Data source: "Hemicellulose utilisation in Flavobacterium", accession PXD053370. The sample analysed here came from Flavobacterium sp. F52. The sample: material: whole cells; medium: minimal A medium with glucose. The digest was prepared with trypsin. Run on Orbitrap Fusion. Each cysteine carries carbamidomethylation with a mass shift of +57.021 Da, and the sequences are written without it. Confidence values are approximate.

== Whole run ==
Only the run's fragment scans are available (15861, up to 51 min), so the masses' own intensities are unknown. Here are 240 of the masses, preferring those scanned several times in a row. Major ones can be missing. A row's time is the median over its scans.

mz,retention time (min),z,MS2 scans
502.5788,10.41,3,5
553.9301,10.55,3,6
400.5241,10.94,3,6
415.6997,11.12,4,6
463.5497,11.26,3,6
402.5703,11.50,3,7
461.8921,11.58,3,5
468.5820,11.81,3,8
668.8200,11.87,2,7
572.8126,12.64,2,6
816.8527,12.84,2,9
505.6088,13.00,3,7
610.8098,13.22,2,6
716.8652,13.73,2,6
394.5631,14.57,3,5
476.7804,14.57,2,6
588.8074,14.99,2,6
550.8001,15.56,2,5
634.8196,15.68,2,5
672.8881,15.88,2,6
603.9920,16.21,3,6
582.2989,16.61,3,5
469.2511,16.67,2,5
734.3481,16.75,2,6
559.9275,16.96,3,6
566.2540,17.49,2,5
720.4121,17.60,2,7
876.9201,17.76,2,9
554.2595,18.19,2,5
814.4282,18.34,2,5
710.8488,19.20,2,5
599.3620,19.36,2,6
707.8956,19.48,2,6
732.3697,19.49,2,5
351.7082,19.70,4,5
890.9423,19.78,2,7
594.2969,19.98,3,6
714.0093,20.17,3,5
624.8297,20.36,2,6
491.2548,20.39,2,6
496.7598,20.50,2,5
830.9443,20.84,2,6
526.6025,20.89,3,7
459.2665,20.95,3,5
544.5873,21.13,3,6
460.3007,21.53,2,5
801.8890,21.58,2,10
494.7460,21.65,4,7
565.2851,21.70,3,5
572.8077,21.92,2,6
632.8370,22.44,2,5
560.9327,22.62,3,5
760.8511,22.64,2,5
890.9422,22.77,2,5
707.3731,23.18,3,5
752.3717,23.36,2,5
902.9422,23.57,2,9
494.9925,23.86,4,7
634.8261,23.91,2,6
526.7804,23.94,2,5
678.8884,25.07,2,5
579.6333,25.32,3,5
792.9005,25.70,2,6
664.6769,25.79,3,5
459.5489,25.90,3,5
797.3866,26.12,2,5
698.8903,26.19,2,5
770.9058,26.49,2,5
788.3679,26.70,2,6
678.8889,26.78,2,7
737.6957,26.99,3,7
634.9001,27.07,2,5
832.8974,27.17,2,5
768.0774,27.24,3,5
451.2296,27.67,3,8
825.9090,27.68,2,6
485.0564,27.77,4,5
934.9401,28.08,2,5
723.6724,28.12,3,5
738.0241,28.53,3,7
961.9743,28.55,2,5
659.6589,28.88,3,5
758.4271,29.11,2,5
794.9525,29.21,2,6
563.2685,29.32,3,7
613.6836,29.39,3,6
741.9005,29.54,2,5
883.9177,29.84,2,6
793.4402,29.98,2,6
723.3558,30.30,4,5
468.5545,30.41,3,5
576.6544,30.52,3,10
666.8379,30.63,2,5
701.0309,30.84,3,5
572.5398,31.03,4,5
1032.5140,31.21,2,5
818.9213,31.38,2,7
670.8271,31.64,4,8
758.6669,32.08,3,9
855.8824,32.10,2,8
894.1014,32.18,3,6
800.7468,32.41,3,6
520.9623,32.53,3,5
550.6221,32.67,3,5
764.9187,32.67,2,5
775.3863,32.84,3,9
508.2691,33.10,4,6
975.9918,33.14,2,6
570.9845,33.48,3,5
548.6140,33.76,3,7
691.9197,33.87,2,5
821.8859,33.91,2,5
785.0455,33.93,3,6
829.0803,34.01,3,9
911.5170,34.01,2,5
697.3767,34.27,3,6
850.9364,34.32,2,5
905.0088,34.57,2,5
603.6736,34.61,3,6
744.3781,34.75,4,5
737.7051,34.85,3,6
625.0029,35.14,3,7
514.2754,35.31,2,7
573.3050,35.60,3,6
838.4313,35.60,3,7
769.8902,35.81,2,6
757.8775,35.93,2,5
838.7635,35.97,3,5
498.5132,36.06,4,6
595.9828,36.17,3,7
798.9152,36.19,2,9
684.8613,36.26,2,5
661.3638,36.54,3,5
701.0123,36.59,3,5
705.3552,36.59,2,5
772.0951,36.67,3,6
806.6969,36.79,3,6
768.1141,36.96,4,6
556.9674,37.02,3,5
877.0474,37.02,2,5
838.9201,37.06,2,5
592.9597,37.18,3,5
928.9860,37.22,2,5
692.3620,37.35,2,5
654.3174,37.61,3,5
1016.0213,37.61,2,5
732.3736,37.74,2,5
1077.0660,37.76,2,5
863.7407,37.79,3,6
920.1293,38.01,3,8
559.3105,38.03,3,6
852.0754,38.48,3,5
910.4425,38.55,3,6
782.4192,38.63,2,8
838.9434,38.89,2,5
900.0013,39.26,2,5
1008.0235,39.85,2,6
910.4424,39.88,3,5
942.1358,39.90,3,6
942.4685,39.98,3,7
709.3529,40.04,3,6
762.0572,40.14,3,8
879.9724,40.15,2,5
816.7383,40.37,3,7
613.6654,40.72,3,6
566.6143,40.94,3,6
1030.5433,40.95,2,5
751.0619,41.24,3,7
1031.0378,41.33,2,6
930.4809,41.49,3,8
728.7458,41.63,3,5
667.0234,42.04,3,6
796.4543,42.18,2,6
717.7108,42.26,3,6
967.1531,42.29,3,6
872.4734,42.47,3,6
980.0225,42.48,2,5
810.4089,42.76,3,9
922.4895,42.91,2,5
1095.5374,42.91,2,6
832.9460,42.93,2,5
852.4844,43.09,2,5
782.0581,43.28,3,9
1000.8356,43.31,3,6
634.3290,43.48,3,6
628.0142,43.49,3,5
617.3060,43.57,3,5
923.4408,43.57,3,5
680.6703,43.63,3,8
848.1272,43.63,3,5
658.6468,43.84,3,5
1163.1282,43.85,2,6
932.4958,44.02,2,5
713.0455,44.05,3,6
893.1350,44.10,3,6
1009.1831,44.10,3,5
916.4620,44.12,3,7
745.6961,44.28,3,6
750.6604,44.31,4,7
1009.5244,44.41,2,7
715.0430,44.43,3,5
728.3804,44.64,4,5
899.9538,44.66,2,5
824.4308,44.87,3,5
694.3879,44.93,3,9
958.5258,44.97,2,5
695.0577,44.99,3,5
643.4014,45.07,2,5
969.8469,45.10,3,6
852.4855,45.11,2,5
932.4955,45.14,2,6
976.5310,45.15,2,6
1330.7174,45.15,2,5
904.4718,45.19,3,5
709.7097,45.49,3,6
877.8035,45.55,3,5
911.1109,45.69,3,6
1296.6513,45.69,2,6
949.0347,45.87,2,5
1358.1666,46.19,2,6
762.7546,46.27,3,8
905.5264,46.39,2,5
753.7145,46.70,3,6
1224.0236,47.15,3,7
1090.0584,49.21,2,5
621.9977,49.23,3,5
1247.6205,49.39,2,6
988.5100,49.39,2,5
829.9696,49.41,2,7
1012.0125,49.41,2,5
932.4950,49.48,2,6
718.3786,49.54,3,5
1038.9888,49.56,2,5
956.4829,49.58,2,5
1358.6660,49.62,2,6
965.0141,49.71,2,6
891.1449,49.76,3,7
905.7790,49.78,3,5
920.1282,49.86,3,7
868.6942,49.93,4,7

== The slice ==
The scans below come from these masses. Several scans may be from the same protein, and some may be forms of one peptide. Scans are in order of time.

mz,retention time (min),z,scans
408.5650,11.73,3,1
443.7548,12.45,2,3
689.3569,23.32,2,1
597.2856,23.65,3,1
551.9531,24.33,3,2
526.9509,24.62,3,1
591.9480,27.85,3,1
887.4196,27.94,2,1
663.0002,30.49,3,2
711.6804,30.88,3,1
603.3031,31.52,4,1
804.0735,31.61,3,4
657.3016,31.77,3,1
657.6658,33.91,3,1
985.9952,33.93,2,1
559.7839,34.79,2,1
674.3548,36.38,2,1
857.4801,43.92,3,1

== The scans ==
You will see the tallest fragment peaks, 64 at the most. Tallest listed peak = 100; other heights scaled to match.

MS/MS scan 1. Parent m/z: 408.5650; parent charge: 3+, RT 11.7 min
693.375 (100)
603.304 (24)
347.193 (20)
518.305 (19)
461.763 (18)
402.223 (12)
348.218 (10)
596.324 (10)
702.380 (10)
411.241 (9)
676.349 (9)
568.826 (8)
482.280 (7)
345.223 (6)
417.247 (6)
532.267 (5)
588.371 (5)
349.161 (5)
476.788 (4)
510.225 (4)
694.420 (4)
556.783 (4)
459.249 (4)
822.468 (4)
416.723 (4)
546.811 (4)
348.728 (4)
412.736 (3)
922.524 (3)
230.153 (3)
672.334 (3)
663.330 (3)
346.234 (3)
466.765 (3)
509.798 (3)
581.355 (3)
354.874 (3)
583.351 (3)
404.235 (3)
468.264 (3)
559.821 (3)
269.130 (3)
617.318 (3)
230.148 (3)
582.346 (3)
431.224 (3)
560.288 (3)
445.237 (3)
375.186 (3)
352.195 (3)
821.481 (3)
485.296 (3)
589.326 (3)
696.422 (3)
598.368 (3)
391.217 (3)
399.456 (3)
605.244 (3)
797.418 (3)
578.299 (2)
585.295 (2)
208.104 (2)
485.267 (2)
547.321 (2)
Top candidate: STLTKPNHIGR [near certain, 99%]
Source protein: XRE family transcriptional regulator (NU08_2564, A0A444VYC3, Flavobacterium anhuiense)
Interpreted peaks: 230.148 is internal-TK; 345.223 is y3; 347.193 is y6²⁺; 349.161 is internal-PNH; 411.241 is y7²⁺; 431.224 is b8-H2O²⁺; 461.763 is y8²⁺; 482.280 is y4; 509.798 is y9-NH3²⁺; 518.305 is y9²⁺; 559.821 is y10-H2O²⁺; 568.826 is y10²⁺; 596.324 is y5; 676.349 is y6-NH3; 693.375 is y6; 821.481 is y7; 922.524 is y8

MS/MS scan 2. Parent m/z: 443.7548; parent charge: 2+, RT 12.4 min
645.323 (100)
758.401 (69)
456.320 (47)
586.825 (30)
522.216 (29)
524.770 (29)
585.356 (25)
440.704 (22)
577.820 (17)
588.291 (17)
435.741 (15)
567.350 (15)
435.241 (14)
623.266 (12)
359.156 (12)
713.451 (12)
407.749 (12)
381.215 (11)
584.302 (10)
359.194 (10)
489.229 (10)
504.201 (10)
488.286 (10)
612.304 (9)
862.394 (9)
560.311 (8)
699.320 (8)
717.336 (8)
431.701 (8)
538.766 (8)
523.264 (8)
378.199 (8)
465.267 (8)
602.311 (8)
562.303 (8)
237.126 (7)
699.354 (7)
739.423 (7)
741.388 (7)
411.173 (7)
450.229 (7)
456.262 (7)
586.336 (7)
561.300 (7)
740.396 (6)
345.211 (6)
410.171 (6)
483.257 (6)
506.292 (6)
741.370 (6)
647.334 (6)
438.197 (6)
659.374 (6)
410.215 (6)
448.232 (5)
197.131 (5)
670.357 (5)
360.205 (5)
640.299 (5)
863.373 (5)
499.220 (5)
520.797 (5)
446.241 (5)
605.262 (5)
Top candidate: KIYTYAK [very likely, 90%]
Source protein: YokE-like PH domain-containing protein (NU08_0972, A0A444W3D2, Flavobacterium anhuiense)
Interpreted peaks: 378.199 is internal-IYT; 381.215 is y3; 435.241 is prec-NH3²⁺; 488.286 is b4-H2O; 499.220 is internal-YTYA; 506.292 is b4; 645.323 is y5; 740.396 is b6; 741.388 is y6-NH3; 758.401 is y6

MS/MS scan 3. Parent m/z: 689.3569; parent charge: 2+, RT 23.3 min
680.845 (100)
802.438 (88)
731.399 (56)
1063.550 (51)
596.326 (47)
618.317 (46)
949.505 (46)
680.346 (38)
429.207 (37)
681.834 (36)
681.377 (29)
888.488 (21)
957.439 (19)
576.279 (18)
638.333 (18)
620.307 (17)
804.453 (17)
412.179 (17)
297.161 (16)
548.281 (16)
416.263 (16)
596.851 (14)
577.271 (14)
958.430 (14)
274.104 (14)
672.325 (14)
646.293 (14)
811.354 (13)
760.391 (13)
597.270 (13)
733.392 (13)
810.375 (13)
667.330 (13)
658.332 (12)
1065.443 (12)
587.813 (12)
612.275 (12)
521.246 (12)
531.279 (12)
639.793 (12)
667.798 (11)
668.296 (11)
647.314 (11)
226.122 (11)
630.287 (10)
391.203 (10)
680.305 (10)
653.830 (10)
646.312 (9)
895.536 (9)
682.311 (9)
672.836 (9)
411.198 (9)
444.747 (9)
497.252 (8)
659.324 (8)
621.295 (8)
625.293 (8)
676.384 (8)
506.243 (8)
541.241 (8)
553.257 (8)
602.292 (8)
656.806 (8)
Top candidate: ADKNFALSDQIR [near certain, 99%]
Source protein: Cysteine--tRNA ligase (cysS, A0ABY0LMX5, Flavobacterium anhuiense)
Interpreted peaks: 297.161 is b3-H2O; 411.198 is b4-H2O; 412.179 is b4-NH3; 416.263 is y3; 429.207 is b4; 531.279 is y4; 548.281 is a5; 576.279 is b5; 587.813 is y10-NH3²⁺; 596.326 is y10²⁺; 602.292 is b11²⁺; 618.317 is y5; 630.287 is b6-NH3; 647.314 is b6; 653.830 is y11²⁺; 680.346 is prec-H2O²⁺; 680.845 is prec-NH3²⁺; 731.399 is y6; 760.391 is b7; 802.438 is y7; 949.505 is y8; 1063.550 is y9

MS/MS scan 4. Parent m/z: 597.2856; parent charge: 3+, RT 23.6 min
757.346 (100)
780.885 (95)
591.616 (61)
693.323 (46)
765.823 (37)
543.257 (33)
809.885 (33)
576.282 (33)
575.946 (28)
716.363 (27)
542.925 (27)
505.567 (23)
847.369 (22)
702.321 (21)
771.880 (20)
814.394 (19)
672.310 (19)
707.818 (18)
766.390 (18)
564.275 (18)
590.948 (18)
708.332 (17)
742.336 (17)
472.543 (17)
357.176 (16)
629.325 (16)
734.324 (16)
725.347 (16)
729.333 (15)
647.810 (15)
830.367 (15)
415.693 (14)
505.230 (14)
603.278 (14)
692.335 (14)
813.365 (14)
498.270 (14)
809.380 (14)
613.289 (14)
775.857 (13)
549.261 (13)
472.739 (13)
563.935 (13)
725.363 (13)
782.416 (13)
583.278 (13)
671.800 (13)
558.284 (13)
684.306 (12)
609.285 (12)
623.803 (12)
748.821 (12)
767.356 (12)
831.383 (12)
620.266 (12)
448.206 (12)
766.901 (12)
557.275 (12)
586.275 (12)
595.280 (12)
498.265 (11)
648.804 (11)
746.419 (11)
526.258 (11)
Top candidate: YLGNHFDIHGGGM[Oxidation]DLK [very likely, 90%]
Source protein: Cysteine--tRNA ligase (cysS, A0ABY0LMX5, Flavobacterium anhuiense)
Interpreted peaks: 415.693 is y8²⁺; 505.230 is y4-NH3; 542.925 is y15³⁺; 543.257 is y15³⁺+i; 549.261 is b9²⁺; 575.946 is prec-CH4SO³⁺; 576.282 is prec-CH4SO³⁺+i; 603.278 is y11²⁺; 629.325 is y7-CH4SO; 693.323 is y7; 725.347 is y14-CH4SO²⁺; 748.821 is y14-NH3²⁺; 757.346 is y14²⁺; 765.823 is b14²⁺; 813.365 is y8-NH3; 847.369 is b7

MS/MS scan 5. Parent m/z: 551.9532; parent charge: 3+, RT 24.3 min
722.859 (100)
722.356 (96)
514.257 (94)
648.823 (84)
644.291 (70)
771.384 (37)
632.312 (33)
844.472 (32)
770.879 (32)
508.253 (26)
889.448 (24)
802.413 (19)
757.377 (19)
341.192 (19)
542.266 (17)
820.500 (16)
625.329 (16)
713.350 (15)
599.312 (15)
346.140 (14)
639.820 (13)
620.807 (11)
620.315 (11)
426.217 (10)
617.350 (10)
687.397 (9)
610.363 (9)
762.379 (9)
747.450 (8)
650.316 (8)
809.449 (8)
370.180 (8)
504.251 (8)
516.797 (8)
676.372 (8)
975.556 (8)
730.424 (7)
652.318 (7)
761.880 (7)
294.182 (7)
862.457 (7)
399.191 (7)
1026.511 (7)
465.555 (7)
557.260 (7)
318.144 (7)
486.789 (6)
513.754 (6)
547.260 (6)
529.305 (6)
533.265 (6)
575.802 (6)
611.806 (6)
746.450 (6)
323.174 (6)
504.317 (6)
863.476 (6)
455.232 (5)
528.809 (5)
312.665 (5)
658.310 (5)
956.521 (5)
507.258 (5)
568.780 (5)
Top candidate: LPFGGVGHSGIGAYHGK [near certain, 99%]
Source protein: Aldehyde dehydrogenase (EJB19_04845, A0AA94F1R9, Flavobacterium columnare)
Interpreted peaks: 341.192 is y3; 455.232 is b10²⁺; 504.251 is y4; 513.754 is y10²⁺; 514.257 is y16³⁺; 533.265 is y11-H2O²⁺; 542.266 is y11²⁺; 575.802 is b13²⁺; 611.806 is y13-NH3²⁺; 620.315 is y13²⁺; 632.312 is y6; 639.820 is y14-H2O²⁺; 648.823 is y14²⁺; 713.350 is y15-H2O²⁺; 722.356 is y15²⁺; 722.859 is y15²⁺+i; 761.880 is y16-H2O²⁺; 762.379 is y16-NH3²⁺; 770.879 is y16²⁺; 771.384 is y16²⁺+i; 802.413 is y8; 889.448 is y9; 1026.511 is y10

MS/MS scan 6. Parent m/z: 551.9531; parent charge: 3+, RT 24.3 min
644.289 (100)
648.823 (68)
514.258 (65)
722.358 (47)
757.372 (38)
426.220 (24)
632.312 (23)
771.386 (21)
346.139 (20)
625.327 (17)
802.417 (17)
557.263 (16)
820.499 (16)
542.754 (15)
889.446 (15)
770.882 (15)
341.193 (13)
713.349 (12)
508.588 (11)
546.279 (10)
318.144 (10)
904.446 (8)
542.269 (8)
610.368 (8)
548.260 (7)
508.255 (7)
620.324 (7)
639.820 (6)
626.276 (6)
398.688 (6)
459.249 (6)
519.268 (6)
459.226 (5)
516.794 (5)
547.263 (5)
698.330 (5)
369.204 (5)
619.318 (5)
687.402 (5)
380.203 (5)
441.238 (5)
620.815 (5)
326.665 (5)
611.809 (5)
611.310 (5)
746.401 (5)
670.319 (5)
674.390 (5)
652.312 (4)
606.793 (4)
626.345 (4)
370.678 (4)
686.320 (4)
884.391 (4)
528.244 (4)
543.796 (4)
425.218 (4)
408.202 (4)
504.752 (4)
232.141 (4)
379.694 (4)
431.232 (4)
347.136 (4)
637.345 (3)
The same precursor as scan 5 and at about the same time. Recurring here: scan 5's y6, y8, y9, y11²⁺, y14²⁺, y15²⁺, y16²⁺ and y16³⁺.
Top candidate: LPFGGVGHSGIGAYHGK [near certain, 99%]
Source protein: Aldehyde dehydrogenase (EJB19_04845, A0AA94F1R9, Flavobacterium columnare)
Interpreted peaks: 341.193 is y3; 504.752 is y10-H2O²⁺; 514.258 is y16³⁺; 542.269 is y11²⁺; 546.279 is prec-NH3³⁺; 611.310 is y13-H2O²⁺; 611.809 is y13-H2O²⁺+i; 632.312 is y6; 639.820 is y14-H2O²⁺; 648.823 is y14²⁺; 713.349 is y15-H2O²⁺; 722.358 is y15²⁺; 770.882 is y16²⁺; 771.386 is y16²⁺+i; 802.417 is y8; 889.446 is y9

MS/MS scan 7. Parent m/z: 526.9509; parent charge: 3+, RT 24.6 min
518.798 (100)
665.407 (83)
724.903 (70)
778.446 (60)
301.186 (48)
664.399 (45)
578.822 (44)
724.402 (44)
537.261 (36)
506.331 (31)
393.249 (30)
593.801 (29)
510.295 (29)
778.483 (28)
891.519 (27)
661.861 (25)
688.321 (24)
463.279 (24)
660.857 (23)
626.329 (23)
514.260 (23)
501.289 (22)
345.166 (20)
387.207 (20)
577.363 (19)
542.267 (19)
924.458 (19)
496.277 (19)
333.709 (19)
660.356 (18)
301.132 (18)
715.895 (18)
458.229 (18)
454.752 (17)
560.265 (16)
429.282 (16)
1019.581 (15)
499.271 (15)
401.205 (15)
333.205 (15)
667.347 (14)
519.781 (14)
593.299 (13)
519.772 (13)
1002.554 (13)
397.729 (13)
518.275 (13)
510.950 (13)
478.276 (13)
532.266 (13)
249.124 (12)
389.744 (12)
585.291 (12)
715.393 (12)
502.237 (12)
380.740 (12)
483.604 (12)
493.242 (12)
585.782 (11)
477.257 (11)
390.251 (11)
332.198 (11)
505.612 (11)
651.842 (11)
Top candidate: MKYHQINSALFVK [near certain, 99%]
Source protein: Xaa-Pro aminopeptidase (SAMN02927916_1183, A0ABY0LG73, Flavobacterium anhuiense)
Interpreted peaks: 332.198 is internal-ALF; 393.249 is y3; 401.205 is b6²⁺; 458.229 is b7²⁺; 501.289 is y9-H2O²⁺; 506.331 is y4; 510.295 is y9²⁺; 532.266 is a4; 537.261 is b9²⁺; 542.267 is internal-YHQI; 560.265 is b4; 577.363 is y5; 578.822 is y10²⁺; 585.291 is b10-NH3²⁺; 593.801 is b10²⁺; 651.842 is y11-NH3²⁺; 660.356 is y11²⁺; 660.857 is y11²⁺+i; 664.399 is y6; 688.321 is b5; 715.393 is y12-H2O²⁺; 715.895 is y12-NH3²⁺; 724.402 is y12²⁺; 724.903 is y12²⁺+i; 778.446 is y7; 891.519 is y8; 1002.554 is y9-NH3; 1019.581 is y9

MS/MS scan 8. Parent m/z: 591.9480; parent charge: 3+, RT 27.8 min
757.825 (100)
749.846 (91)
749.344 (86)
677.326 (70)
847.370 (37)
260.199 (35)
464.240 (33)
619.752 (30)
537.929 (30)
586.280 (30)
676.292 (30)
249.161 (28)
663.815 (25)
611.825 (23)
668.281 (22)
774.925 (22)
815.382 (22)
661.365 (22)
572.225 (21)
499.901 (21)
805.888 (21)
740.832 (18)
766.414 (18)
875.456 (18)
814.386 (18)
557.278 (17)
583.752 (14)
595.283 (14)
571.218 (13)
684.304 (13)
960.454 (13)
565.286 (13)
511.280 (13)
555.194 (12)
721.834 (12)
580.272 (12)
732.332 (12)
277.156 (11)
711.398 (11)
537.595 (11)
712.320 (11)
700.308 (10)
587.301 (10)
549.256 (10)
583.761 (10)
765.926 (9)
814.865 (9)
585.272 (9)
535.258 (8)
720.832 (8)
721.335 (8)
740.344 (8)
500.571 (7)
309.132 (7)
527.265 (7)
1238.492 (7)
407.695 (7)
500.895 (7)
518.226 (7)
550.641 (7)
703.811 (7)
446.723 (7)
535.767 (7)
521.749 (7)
Compared with scan 4, this peptide measures about 16.01 Da lighter. Recurring here: scan 4's b7 and b9²⁺. Moved by the same mass, divided by the ion's charge: that scan's b14²⁺ to 757.825, y7 to 677.326, y8²⁺ to 407.695, y11²⁺ to 595.283, y14²⁺ to 749.344.
Top candidate: YLGNHFDIHGGGMDLK [near certain, 99%]
Source protein: Cysteine--tRNA ligase (cysS, A0ABY0LMX5, Flavobacterium anhuiense)
Interpreted peaks: 249.161 is a2; 260.199 is y2; 277.156 is b2; 309.132 is internal-GNH; 407.695 is y8²⁺; 464.240 is y9²⁺; 499.901 is y14³⁺; 521.749 is y10²⁺; 537.595 is y15³⁺; 549.256 is b9²⁺; 557.278 is a5; 585.272 is b5; 586.280 is prec-NH3³⁺; 595.283 is y11²⁺; 663.815 is y12²⁺; 677.326 is y7; 700.308 is b13²⁺; 712.320 is y13-NH3²⁺; 720.832 is y13²⁺; 721.335 is y13²⁺+i; 721.834 is y13²⁺+2i; 732.332 is b6; 740.344 is y14-H2O²⁺; 740.832 is y14-NH3²⁺; 749.344 is y14²⁺; 749.846 is y14²⁺+i; 757.825 is b14²⁺; 805.888 is y15²⁺; 814.386 is y8; 847.370 is b7; 960.454 is b8

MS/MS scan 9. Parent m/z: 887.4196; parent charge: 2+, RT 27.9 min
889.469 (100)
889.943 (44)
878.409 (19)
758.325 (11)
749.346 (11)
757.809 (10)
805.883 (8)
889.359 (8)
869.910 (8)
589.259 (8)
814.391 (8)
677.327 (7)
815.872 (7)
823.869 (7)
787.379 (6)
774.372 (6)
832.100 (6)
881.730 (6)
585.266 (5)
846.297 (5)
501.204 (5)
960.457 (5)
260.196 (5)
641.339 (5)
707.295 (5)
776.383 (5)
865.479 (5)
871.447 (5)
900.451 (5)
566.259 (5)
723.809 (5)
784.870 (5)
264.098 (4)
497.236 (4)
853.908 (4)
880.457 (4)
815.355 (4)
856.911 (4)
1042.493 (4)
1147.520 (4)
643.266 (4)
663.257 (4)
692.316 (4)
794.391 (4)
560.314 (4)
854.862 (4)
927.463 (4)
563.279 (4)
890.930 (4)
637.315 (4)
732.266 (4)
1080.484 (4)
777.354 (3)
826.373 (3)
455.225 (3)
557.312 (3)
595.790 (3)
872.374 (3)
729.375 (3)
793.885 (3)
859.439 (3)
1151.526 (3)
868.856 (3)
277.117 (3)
Same neutral mass as scan 8, at another charge and at about the same time. The peaks in common include that scan's b8, y2, y7, y8, y14²⁺ and y15²⁺.
Top candidate: YLGNHFDIHGGGMDLK [near certain, 99%]
Source protein: Cysteine--tRNA ligase (cysS, A0ABY0LMX5, Flavobacterium anhuiense)
Interpreted peaks: 260.196 is y2; 455.225 is y9-H2O²⁺; 563.279 is y5; 677.327 is y7; 749.346 is y14²⁺; 805.883 is y15²⁺; 814.391 is y8; 878.409 is prec-H2O²⁺; 927.463 is y9; 960.457 is b8; 1042.493 is y10; 1080.484 is b9-NH3

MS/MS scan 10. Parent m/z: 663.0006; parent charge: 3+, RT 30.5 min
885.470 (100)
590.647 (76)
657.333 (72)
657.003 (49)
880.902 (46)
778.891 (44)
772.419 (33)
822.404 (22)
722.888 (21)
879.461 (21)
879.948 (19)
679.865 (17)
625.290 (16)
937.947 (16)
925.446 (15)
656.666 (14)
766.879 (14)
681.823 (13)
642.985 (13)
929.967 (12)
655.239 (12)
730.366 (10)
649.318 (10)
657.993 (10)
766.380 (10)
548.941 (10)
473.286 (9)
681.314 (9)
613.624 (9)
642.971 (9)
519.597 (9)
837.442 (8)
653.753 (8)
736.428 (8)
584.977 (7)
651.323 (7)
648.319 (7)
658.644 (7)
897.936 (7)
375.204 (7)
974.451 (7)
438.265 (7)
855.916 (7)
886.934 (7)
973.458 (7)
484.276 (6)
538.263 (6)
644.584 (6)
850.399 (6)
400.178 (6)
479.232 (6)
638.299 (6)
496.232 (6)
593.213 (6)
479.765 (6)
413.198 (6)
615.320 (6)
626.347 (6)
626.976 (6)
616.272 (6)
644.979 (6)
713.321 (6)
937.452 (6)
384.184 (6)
Top candidate: LLDNGLIM[Oxidation]QGEYDAYKK [likely, 70%]
Source protein: YokE-like PH domain-containing protein (NU08_0972, A0A444W3D2, Flavobacterium anhuiense), if the peptide is right
Interpreted peaks: 400.178 is internal-LDNG; 438.265 is y3; 496.232 is b5-NH3; 616.272 is y10-NH3²⁺; 626.347 is b6; 649.318 is y11-CH4SO²⁺; 657.003 is prec-H2O³⁺; 657.333 is prec-NH3³⁺; 681.314 is y11²⁺; 766.380 is y13²⁺; 766.879 is y13²⁺+i; 880.902 is y15²⁺; 937.452 is y16²⁺; 973.458 is y8

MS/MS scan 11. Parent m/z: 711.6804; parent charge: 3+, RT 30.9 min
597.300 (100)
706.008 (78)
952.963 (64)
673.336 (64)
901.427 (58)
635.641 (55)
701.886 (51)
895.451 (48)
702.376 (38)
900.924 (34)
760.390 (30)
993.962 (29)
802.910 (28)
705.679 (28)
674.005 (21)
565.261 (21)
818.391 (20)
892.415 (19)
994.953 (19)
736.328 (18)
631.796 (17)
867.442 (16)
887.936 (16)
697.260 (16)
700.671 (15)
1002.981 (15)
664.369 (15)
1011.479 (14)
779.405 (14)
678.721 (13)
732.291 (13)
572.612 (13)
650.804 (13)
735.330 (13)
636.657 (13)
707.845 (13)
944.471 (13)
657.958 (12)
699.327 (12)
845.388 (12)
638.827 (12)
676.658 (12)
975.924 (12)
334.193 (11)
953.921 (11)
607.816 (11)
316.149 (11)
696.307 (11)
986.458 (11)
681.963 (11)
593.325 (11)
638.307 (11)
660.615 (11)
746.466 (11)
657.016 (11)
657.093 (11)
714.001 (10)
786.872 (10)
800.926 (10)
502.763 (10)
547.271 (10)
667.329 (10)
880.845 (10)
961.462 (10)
Top candidate: DLDGQSDKRNPQDFALWK [near certain, 99%]
Source protein: Cysteine--tRNA ligase (cysS, A0ABY0LMX5, Flavobacterium anhuiense)
Interpreted peaks: 316.149 is a3; 502.763 is y8²⁺; 565.261 is b10²⁺; 597.300 is y15³⁺; 635.641 is y16³⁺; 673.336 is y17³⁺; 701.886 is y11²⁺; 705.679 is prec-H2O³⁺; 706.008 is prec-NH3³⁺; 735.330 is b13²⁺; 779.405 is y6; 802.910 is y13²⁺; 892.415 is b16-NH3²⁺; 895.451 is y15²⁺; 900.924 is b16²⁺; 901.427 is b16²⁺+i; 952.963 is y16²⁺; 993.962 is b17²⁺

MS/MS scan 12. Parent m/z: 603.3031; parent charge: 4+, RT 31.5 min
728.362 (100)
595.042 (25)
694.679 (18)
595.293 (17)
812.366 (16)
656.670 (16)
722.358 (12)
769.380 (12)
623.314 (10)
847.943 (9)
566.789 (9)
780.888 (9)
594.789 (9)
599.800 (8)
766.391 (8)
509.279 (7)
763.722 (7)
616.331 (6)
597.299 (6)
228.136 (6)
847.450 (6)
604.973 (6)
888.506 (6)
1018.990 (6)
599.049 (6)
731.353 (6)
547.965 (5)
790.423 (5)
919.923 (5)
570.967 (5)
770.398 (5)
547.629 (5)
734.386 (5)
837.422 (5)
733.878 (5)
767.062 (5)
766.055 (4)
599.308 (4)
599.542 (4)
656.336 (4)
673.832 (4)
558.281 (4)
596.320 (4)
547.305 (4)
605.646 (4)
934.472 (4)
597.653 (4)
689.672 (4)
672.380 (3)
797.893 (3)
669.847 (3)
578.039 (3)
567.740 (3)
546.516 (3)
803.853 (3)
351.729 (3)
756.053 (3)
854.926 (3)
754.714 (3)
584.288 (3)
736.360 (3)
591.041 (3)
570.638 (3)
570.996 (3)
Top candidate: NITDVGHIVDDVDEGEDKIAKK [near certain, 99%]
Source protein: Cysteine--tRNA ligase (cysS, A0ABY0LMX5, Flavobacterium anhuiense)
Interpreted peaks: 228.136 is b2; 351.729 is y6²⁺; 509.279 is y9²⁺; 558.281 is y10-NH3²⁺; 566.789 is y10²⁺; 599.049 is prec-NH3⁴⁺; 616.331 is y11²⁺; 623.314 is y17³⁺; 656.336 is y18³⁺; 673.832 is y12²⁺; 694.679 is y19³⁺; 722.358 is y13-H2O²⁺; 728.362 is y20³⁺; 731.353 is y13²⁺; 766.055 is y21³⁺; 766.391 is y21³⁺+i; 780.888 is y14²⁺; 837.422 is y15²⁺; 888.506 is y8; 934.472 is y17²⁺

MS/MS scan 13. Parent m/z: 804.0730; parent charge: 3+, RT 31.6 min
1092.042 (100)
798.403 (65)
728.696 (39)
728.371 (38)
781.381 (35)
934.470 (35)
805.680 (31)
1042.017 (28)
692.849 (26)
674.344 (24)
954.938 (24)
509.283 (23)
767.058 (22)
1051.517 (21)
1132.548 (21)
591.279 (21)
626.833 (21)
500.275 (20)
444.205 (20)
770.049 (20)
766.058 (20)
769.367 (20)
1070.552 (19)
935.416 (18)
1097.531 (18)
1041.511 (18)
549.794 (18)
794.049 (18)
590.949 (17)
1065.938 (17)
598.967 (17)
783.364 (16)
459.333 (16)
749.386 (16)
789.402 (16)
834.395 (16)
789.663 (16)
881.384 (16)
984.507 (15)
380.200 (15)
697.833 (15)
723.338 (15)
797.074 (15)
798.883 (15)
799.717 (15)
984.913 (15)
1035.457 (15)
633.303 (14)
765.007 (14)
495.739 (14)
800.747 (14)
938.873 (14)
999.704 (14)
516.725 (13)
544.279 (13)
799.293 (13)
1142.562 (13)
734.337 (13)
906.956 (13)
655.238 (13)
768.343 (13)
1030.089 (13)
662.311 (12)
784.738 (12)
Same neutral mass as scan 12, in a different charge state and at about the same time. The peaks in common include that scan's y9²⁺, y17²⁺ and y21³⁺.
Top candidate: NITDVGHIVDDVDEGEDKIAKK [very likely, 90%]
Source protein: Cysteine--tRNA ligase (cysS, A0ABY0LMX5, Flavobacterium anhuiense)
Interpreted peaks: 444.205 is b4; 459.333 is y4; 500.275 is y9-H2O²⁺; 509.283 is y9²⁺; 766.058 is y21³⁺; 798.403 is prec-NH3³⁺; 934.470 is y17²⁺; 1041.511 is y19²⁺; 1042.017 is y19²⁺+i; 1092.042 is y20²⁺; 1132.548 is b21²⁺

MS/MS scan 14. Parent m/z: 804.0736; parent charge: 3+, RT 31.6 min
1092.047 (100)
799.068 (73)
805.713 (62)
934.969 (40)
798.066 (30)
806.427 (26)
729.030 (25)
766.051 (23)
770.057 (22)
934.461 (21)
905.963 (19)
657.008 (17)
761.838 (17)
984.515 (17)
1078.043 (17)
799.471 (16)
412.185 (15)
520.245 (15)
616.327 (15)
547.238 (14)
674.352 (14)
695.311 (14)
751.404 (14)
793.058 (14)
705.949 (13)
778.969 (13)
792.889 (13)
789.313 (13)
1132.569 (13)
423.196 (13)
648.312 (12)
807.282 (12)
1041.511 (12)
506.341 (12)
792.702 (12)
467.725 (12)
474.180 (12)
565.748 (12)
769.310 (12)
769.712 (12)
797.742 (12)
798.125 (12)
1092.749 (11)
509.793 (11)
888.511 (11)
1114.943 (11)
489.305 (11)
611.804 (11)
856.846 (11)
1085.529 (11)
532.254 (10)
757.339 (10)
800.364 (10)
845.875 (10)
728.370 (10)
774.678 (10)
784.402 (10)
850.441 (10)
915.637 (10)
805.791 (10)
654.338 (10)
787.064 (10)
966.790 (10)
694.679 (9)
The same precursor as scan 13 and at about the same time. Shared peaks include that scan's y17²⁺, y19²⁺ and y20²⁺.
Top candidate: NITDVGHIVDDVDEGEDKIAKK [very likely, 90%]
Source protein: Cysteine--tRNA ligase (cysS, A0ABY0LMX5, Flavobacterium anhuiense)
Interpreted peaks: 616.327 is y11²⁺; 694.679 is y19³⁺; 798.066 is prec-H2O³⁺; 845.875 is b16-H2O²⁺; 850.441 is b8; 888.511 is y8; 905.963 is y16²⁺; 934.461 is y17²⁺; 934.969 is y17²⁺+i; 1041.511 is y19²⁺; 1092.047 is y20²⁺; 1132.569 is y10

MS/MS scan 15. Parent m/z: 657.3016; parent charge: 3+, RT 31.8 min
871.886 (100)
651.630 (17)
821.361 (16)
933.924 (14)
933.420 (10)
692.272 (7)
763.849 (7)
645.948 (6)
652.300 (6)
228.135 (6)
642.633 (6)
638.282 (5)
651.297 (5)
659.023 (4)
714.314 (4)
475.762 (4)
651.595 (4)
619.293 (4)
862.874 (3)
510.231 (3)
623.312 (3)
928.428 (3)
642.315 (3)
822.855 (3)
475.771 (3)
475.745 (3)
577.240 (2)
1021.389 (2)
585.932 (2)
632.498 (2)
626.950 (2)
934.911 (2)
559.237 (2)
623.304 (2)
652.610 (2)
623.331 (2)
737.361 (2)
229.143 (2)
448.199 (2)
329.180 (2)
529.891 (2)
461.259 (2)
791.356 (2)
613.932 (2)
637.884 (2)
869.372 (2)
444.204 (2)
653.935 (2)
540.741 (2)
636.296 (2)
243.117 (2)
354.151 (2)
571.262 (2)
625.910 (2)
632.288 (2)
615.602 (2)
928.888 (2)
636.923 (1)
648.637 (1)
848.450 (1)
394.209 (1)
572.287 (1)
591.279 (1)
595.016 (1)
Relative to scan 12, this peptide measures about 440.30 Da lighter. The peaks in common include that scan's b2. Shifted by that mass, divided by the ion's charge: that scan's y8 to 448.199 (y4 here), y17²⁺ to 714.314 (y13²⁺ here).
Top candidate: NITDVGHIVDDVDEGEDK [near certain, 99%]
Source protein: Cysteine--tRNA ligase (cysS, A0ABY0LMX5, Flavobacterium anhuiense)
Interpreted peaks: 228.135 is b2; 329.180 is b3; 444.204 is b4; 448.199 is y4; 559.237 is y5-H2O; 577.240 is y5; 651.297 is prec-H2O³⁺; 651.630 is prec-NH3³⁺; 692.272 is y6; 714.314 is y13²⁺; 737.361 is b7; 763.849 is y14²⁺; 821.361 is y15²⁺; 862.874 is y16-H2O²⁺; 871.886 is y16²⁺; 928.428 is y17²⁺; 1021.389 is y9

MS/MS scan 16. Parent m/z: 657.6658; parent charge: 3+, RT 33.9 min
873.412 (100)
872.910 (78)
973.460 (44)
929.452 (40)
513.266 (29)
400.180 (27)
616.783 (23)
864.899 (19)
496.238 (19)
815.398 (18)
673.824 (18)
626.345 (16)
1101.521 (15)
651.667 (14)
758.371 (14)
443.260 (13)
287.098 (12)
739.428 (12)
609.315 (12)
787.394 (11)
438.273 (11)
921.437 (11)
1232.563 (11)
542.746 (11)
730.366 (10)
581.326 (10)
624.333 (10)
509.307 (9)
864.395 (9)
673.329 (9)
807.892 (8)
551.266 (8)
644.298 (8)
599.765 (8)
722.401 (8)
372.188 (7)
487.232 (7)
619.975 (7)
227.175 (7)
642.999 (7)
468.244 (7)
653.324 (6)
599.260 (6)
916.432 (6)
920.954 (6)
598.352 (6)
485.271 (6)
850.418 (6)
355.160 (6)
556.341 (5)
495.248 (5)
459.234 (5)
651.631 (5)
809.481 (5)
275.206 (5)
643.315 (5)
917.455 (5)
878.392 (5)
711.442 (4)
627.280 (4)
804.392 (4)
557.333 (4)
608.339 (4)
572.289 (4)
Top candidate: LLDNGLIMQGEYDAYKK [near certain, 99%]
Source protein: YokE-like PH domain-containing protein (NU08_0972, A0A444W3D2, Flavobacterium anhuiense)
Interpreted peaks: 227.175 is b2; 275.206 is y2; 287.098 is internal-DNG; 400.180 is internal-LDNG; 438.273 is y3; 485.271 is a5; 487.232 is y8²⁺; 495.248 is b5-H2O; 496.238 is b5-NH3; 509.307 is y4; 513.266 is b5; 542.746 is y9-NH3²⁺; 551.266 is y9²⁺; 598.352 is a6; 608.339 is b6-H2O; 609.315 is b6-NH3; 616.783 is y10²⁺; 619.975 is y16³⁺; 624.333 is y5; 626.345 is b6; 651.667 is prec-H2O³⁺; 673.329 is y11²⁺; 711.442 is a7; 722.401 is b7-NH3; 739.428 is b7; 758.371 is y13²⁺; 787.394 is y6; 815.398 is y14²⁺; 864.395 is y15-NH3²⁺; 872.910 is y15²⁺; 873.412 is y15²⁺+i; 916.432 is y7; 920.954 is y16-NH3²⁺; 929.452 is y16²⁺; 973.460 is y8; 1101.521 is y9; 1232.563 is y10

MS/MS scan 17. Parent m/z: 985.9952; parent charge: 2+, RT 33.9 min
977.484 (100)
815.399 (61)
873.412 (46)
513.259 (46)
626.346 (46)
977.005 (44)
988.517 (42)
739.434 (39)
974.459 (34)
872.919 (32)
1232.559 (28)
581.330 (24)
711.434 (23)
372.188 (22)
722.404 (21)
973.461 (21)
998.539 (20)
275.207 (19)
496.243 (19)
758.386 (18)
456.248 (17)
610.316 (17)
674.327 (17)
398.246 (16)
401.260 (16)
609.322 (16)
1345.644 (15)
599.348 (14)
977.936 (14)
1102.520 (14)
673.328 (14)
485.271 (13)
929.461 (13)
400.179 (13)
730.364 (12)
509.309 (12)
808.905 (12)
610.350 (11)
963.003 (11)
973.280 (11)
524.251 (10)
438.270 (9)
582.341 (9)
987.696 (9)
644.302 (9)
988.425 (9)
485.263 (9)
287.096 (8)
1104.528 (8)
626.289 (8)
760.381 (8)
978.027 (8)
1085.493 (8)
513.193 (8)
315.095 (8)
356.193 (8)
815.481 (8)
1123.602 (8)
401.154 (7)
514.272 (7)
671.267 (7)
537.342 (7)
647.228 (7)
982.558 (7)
Same neutral mass as scan 16, in a different charge state and at about the same time. Recurring here: scan 16's y4, y8, y10, y11²⁺, y13²⁺, y14²⁺, y15²⁺ and y16²⁺.
Top candidate: LLDNGLIMQGEYDAYKK [near certain, 99%]
Source protein: YokE-like PH domain-containing protein (NU08_0972, A0A444W3D2, Flavobacterium anhuiense)
Interpreted peaks: 275.207 is y2; 287.096 is internal-DNG; 438.270 is y3; 456.248 is b4; 485.271 is a5; 496.243 is b5-NH3; 509.309 is y4; 513.259 is b5; 609.322 is b6-NH3; 626.346 is b6; 673.328 is y11²⁺; 722.404 is b7-NH3; 739.434 is b7; 758.386 is y13²⁺; 815.399 is y14²⁺; 872.919 is y15²⁺; 929.461 is y16²⁺; 973.461 is y8; 977.005 is prec-H2O²⁺; 977.484 is prec-NH3²⁺; 998.539 is b9; 1232.559 is y10; 1345.644 is y11

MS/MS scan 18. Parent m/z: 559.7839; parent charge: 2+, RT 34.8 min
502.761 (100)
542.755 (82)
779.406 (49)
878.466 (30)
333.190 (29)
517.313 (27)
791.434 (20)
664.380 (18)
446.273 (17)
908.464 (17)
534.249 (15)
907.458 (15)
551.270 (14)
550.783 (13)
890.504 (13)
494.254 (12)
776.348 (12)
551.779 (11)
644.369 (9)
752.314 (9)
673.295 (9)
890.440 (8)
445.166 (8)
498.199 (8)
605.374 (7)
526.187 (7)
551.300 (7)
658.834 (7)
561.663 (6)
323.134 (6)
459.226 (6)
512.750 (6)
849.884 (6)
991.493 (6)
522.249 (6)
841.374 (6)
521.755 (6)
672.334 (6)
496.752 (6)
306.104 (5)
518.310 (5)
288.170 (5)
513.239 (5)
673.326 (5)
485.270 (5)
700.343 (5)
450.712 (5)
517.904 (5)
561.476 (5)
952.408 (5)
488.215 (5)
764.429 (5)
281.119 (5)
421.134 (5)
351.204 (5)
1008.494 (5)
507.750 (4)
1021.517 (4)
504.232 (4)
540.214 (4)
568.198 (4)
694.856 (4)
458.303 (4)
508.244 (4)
Top candidate: NPQDFALWK [near certain, 99%]
Source protein: Cysteine--tRNA ligase (cysS, A0ABY0LMX5, Flavobacterium anhuiense)
Interpreted peaks: 323.134 is b3-NH3; 333.190 is y2; 446.273 is y3; 488.215 is internal-PQDF; 494.254 is y8-NH3²⁺; 502.761 is y8²⁺; 517.313 is y4; 550.783 is prec-H2O²⁺; 551.270 is prec-NH3²⁺; 664.380 is y5; 672.334 is internal-PQDFAL; 673.295 is b6; 779.406 is y6; 890.440 is y7-NH3; 907.458 is y7; 908.464 is y7+i

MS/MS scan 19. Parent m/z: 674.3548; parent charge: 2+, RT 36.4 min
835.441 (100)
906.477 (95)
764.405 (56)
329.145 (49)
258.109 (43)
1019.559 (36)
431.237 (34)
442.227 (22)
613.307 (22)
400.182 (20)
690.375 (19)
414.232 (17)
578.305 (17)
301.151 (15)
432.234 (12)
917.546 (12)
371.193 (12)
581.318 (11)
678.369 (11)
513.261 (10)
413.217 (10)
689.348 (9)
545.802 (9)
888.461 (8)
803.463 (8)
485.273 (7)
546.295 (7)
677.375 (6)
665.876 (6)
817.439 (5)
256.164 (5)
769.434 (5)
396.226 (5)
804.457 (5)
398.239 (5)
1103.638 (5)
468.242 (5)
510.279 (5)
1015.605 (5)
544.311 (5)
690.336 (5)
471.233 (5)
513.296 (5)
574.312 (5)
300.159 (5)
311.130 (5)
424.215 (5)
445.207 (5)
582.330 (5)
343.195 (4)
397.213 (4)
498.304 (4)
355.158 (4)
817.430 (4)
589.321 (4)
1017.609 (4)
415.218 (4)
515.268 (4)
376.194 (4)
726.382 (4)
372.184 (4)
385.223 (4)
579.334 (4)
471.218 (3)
Top candidate: ADAALAASVFHFK [near certain, 99%]
Source protein: Imidazole glycerol phosphate synthase subunit HisF (hisF, A0ABY0LNI6, Flavobacterium anhuiense)
Interpreted peaks: 256.164 is internal-AAL; 258.109 is b3; 301.151 is a4; 311.130 is b4-H2O; 329.145 is b4; 343.195 is internal-LAAS; 414.232 is a5; 424.215 is b5-H2O; 431.237 is y3; 442.227 is b5; 471.233 is internal-SVFH; 510.279 is y9²⁺; 513.261 is b6; 545.802 is y10²⁺; 578.305 is y4; 581.318 is y11²⁺; 677.375 is y5; 764.405 is y6; 817.439 is y7-H2O; 835.441 is y7; 888.461 is y8-H2O; 906.477 is y8; 1019.559 is y9

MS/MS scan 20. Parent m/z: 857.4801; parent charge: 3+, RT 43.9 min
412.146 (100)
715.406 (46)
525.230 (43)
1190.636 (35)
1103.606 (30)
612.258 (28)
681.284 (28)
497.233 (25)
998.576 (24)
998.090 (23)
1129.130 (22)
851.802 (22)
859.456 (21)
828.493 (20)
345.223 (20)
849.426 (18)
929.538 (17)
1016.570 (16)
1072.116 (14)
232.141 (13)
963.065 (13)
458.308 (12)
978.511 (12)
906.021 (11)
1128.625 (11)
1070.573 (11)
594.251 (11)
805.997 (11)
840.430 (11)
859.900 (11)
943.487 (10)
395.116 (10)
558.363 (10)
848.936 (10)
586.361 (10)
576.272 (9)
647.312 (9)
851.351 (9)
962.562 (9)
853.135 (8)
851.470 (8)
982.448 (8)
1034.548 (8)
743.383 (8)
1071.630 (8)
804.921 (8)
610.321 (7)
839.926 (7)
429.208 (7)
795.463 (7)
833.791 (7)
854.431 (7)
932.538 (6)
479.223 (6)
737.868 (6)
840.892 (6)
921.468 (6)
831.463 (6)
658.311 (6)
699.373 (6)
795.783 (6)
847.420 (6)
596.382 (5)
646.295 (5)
Relative to scan 3, the neutral mass is about 1192.72 Da heavier. Shared peaks include that scan's b4, b5 and b6.
Top candidate: ADKNFALSDQIRDQLIALGIQLK [very likely, 90%]
Source protein: Cysteine--tRNA ligase (cysS, A0ABY0LMX5, Flavobacterium anhuiense)
Interpreted peaks: 429.208 is b4; 558.363 is y5; 576.272 is b5; 647.312 is b6; 737.868 is b13²⁺; 743.383 is b7-NH3; 795.463 is y21³⁺; 847.420 is b8; 849.426 is b15-H2O²⁺; 851.470 is prec-H2O³⁺; 851.802 is prec-NH3³⁺; 906.021 is y16²⁺; 962.562 is y17²⁺; 963.065 is y17²⁺+i; 998.090 is y18²⁺; 1071.630 is y19²⁺; 1128.625 is y20²⁺; 1129.130 is y20²⁺+i

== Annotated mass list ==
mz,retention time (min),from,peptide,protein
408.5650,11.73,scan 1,STLTKPNHIGR,XRE family transcriptional regulator (A0A444VYC3)
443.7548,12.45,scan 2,KIYTYAK,YokE-like PH domain-containing protein (A0A444W3D2)
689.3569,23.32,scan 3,ADKNFALSDQIR,cysS
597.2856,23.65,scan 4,YLGNHFDIHGGGM[Oxidation]DLK,cysS
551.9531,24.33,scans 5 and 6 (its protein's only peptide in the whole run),LPFGGVGHSGIGAYHGK,Aldehyde dehydrogenase (A0AA94F1R9) (rests on one peptide)
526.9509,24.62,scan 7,MKYHQINSALFVK,Xaa-Pro aminopeptidase (A0ABY0LG73)
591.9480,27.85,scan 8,YLGNHFDIHGGGMDLK,cysS
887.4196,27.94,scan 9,YLGNHFDIHGGGMDLK,cysS
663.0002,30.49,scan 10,LLDNGLIM[Oxidation]QGEYDAYKK (uncertain),"YokE-like PH domain-containing protein (A0A444W3D2), if the peptide is right"
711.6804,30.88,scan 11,DLDGQSDKRNPQDFALWK,cysS
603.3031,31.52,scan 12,NITDVGHIVDDVDEGEDKIAKK,cysS
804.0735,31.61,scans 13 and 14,NITDVGHIVDDVDEGEDKIAKK,cysS
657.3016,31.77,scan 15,NITDVGHIVDDVDEGEDK,cysS
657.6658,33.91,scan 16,LLDNGLIMQGEYDAYKK,YokE-like PH domain-containing protein (A0A444W3D2)
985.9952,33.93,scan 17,LLDNGLIMQGEYDAYKK,YokE-like PH domain-containing protein (A0A444W3D2)
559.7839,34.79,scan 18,NPQDFALWK,cysS
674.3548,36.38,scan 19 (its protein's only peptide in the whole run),ADAALAASVFHFK,hisF (rests on one peptide)
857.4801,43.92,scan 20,ADKNFALSDQIRDQLIALGIQLK,cysS

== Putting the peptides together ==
- Scans 2, 16 and 17: 2 peptides of YokE-like PH domain-containing protein (NU08_0972, A0A444W3D2, Flavobacterium anhuiense). These scans cover residues 118-124 and 212-228 of its 234 residues. Scan 10 may belong here too.
- Scans 3, 4, 8, 9, 11, 12, 13, 14, 15, 18 and 20: 7 peptides of Cysteine--tRNA ligase (cysS, A0ABY0LMX5, Flavobacterium anhuiense). These scans cover residues 73-94, 188-205, 237-252 and 460-482 of its 493 residues.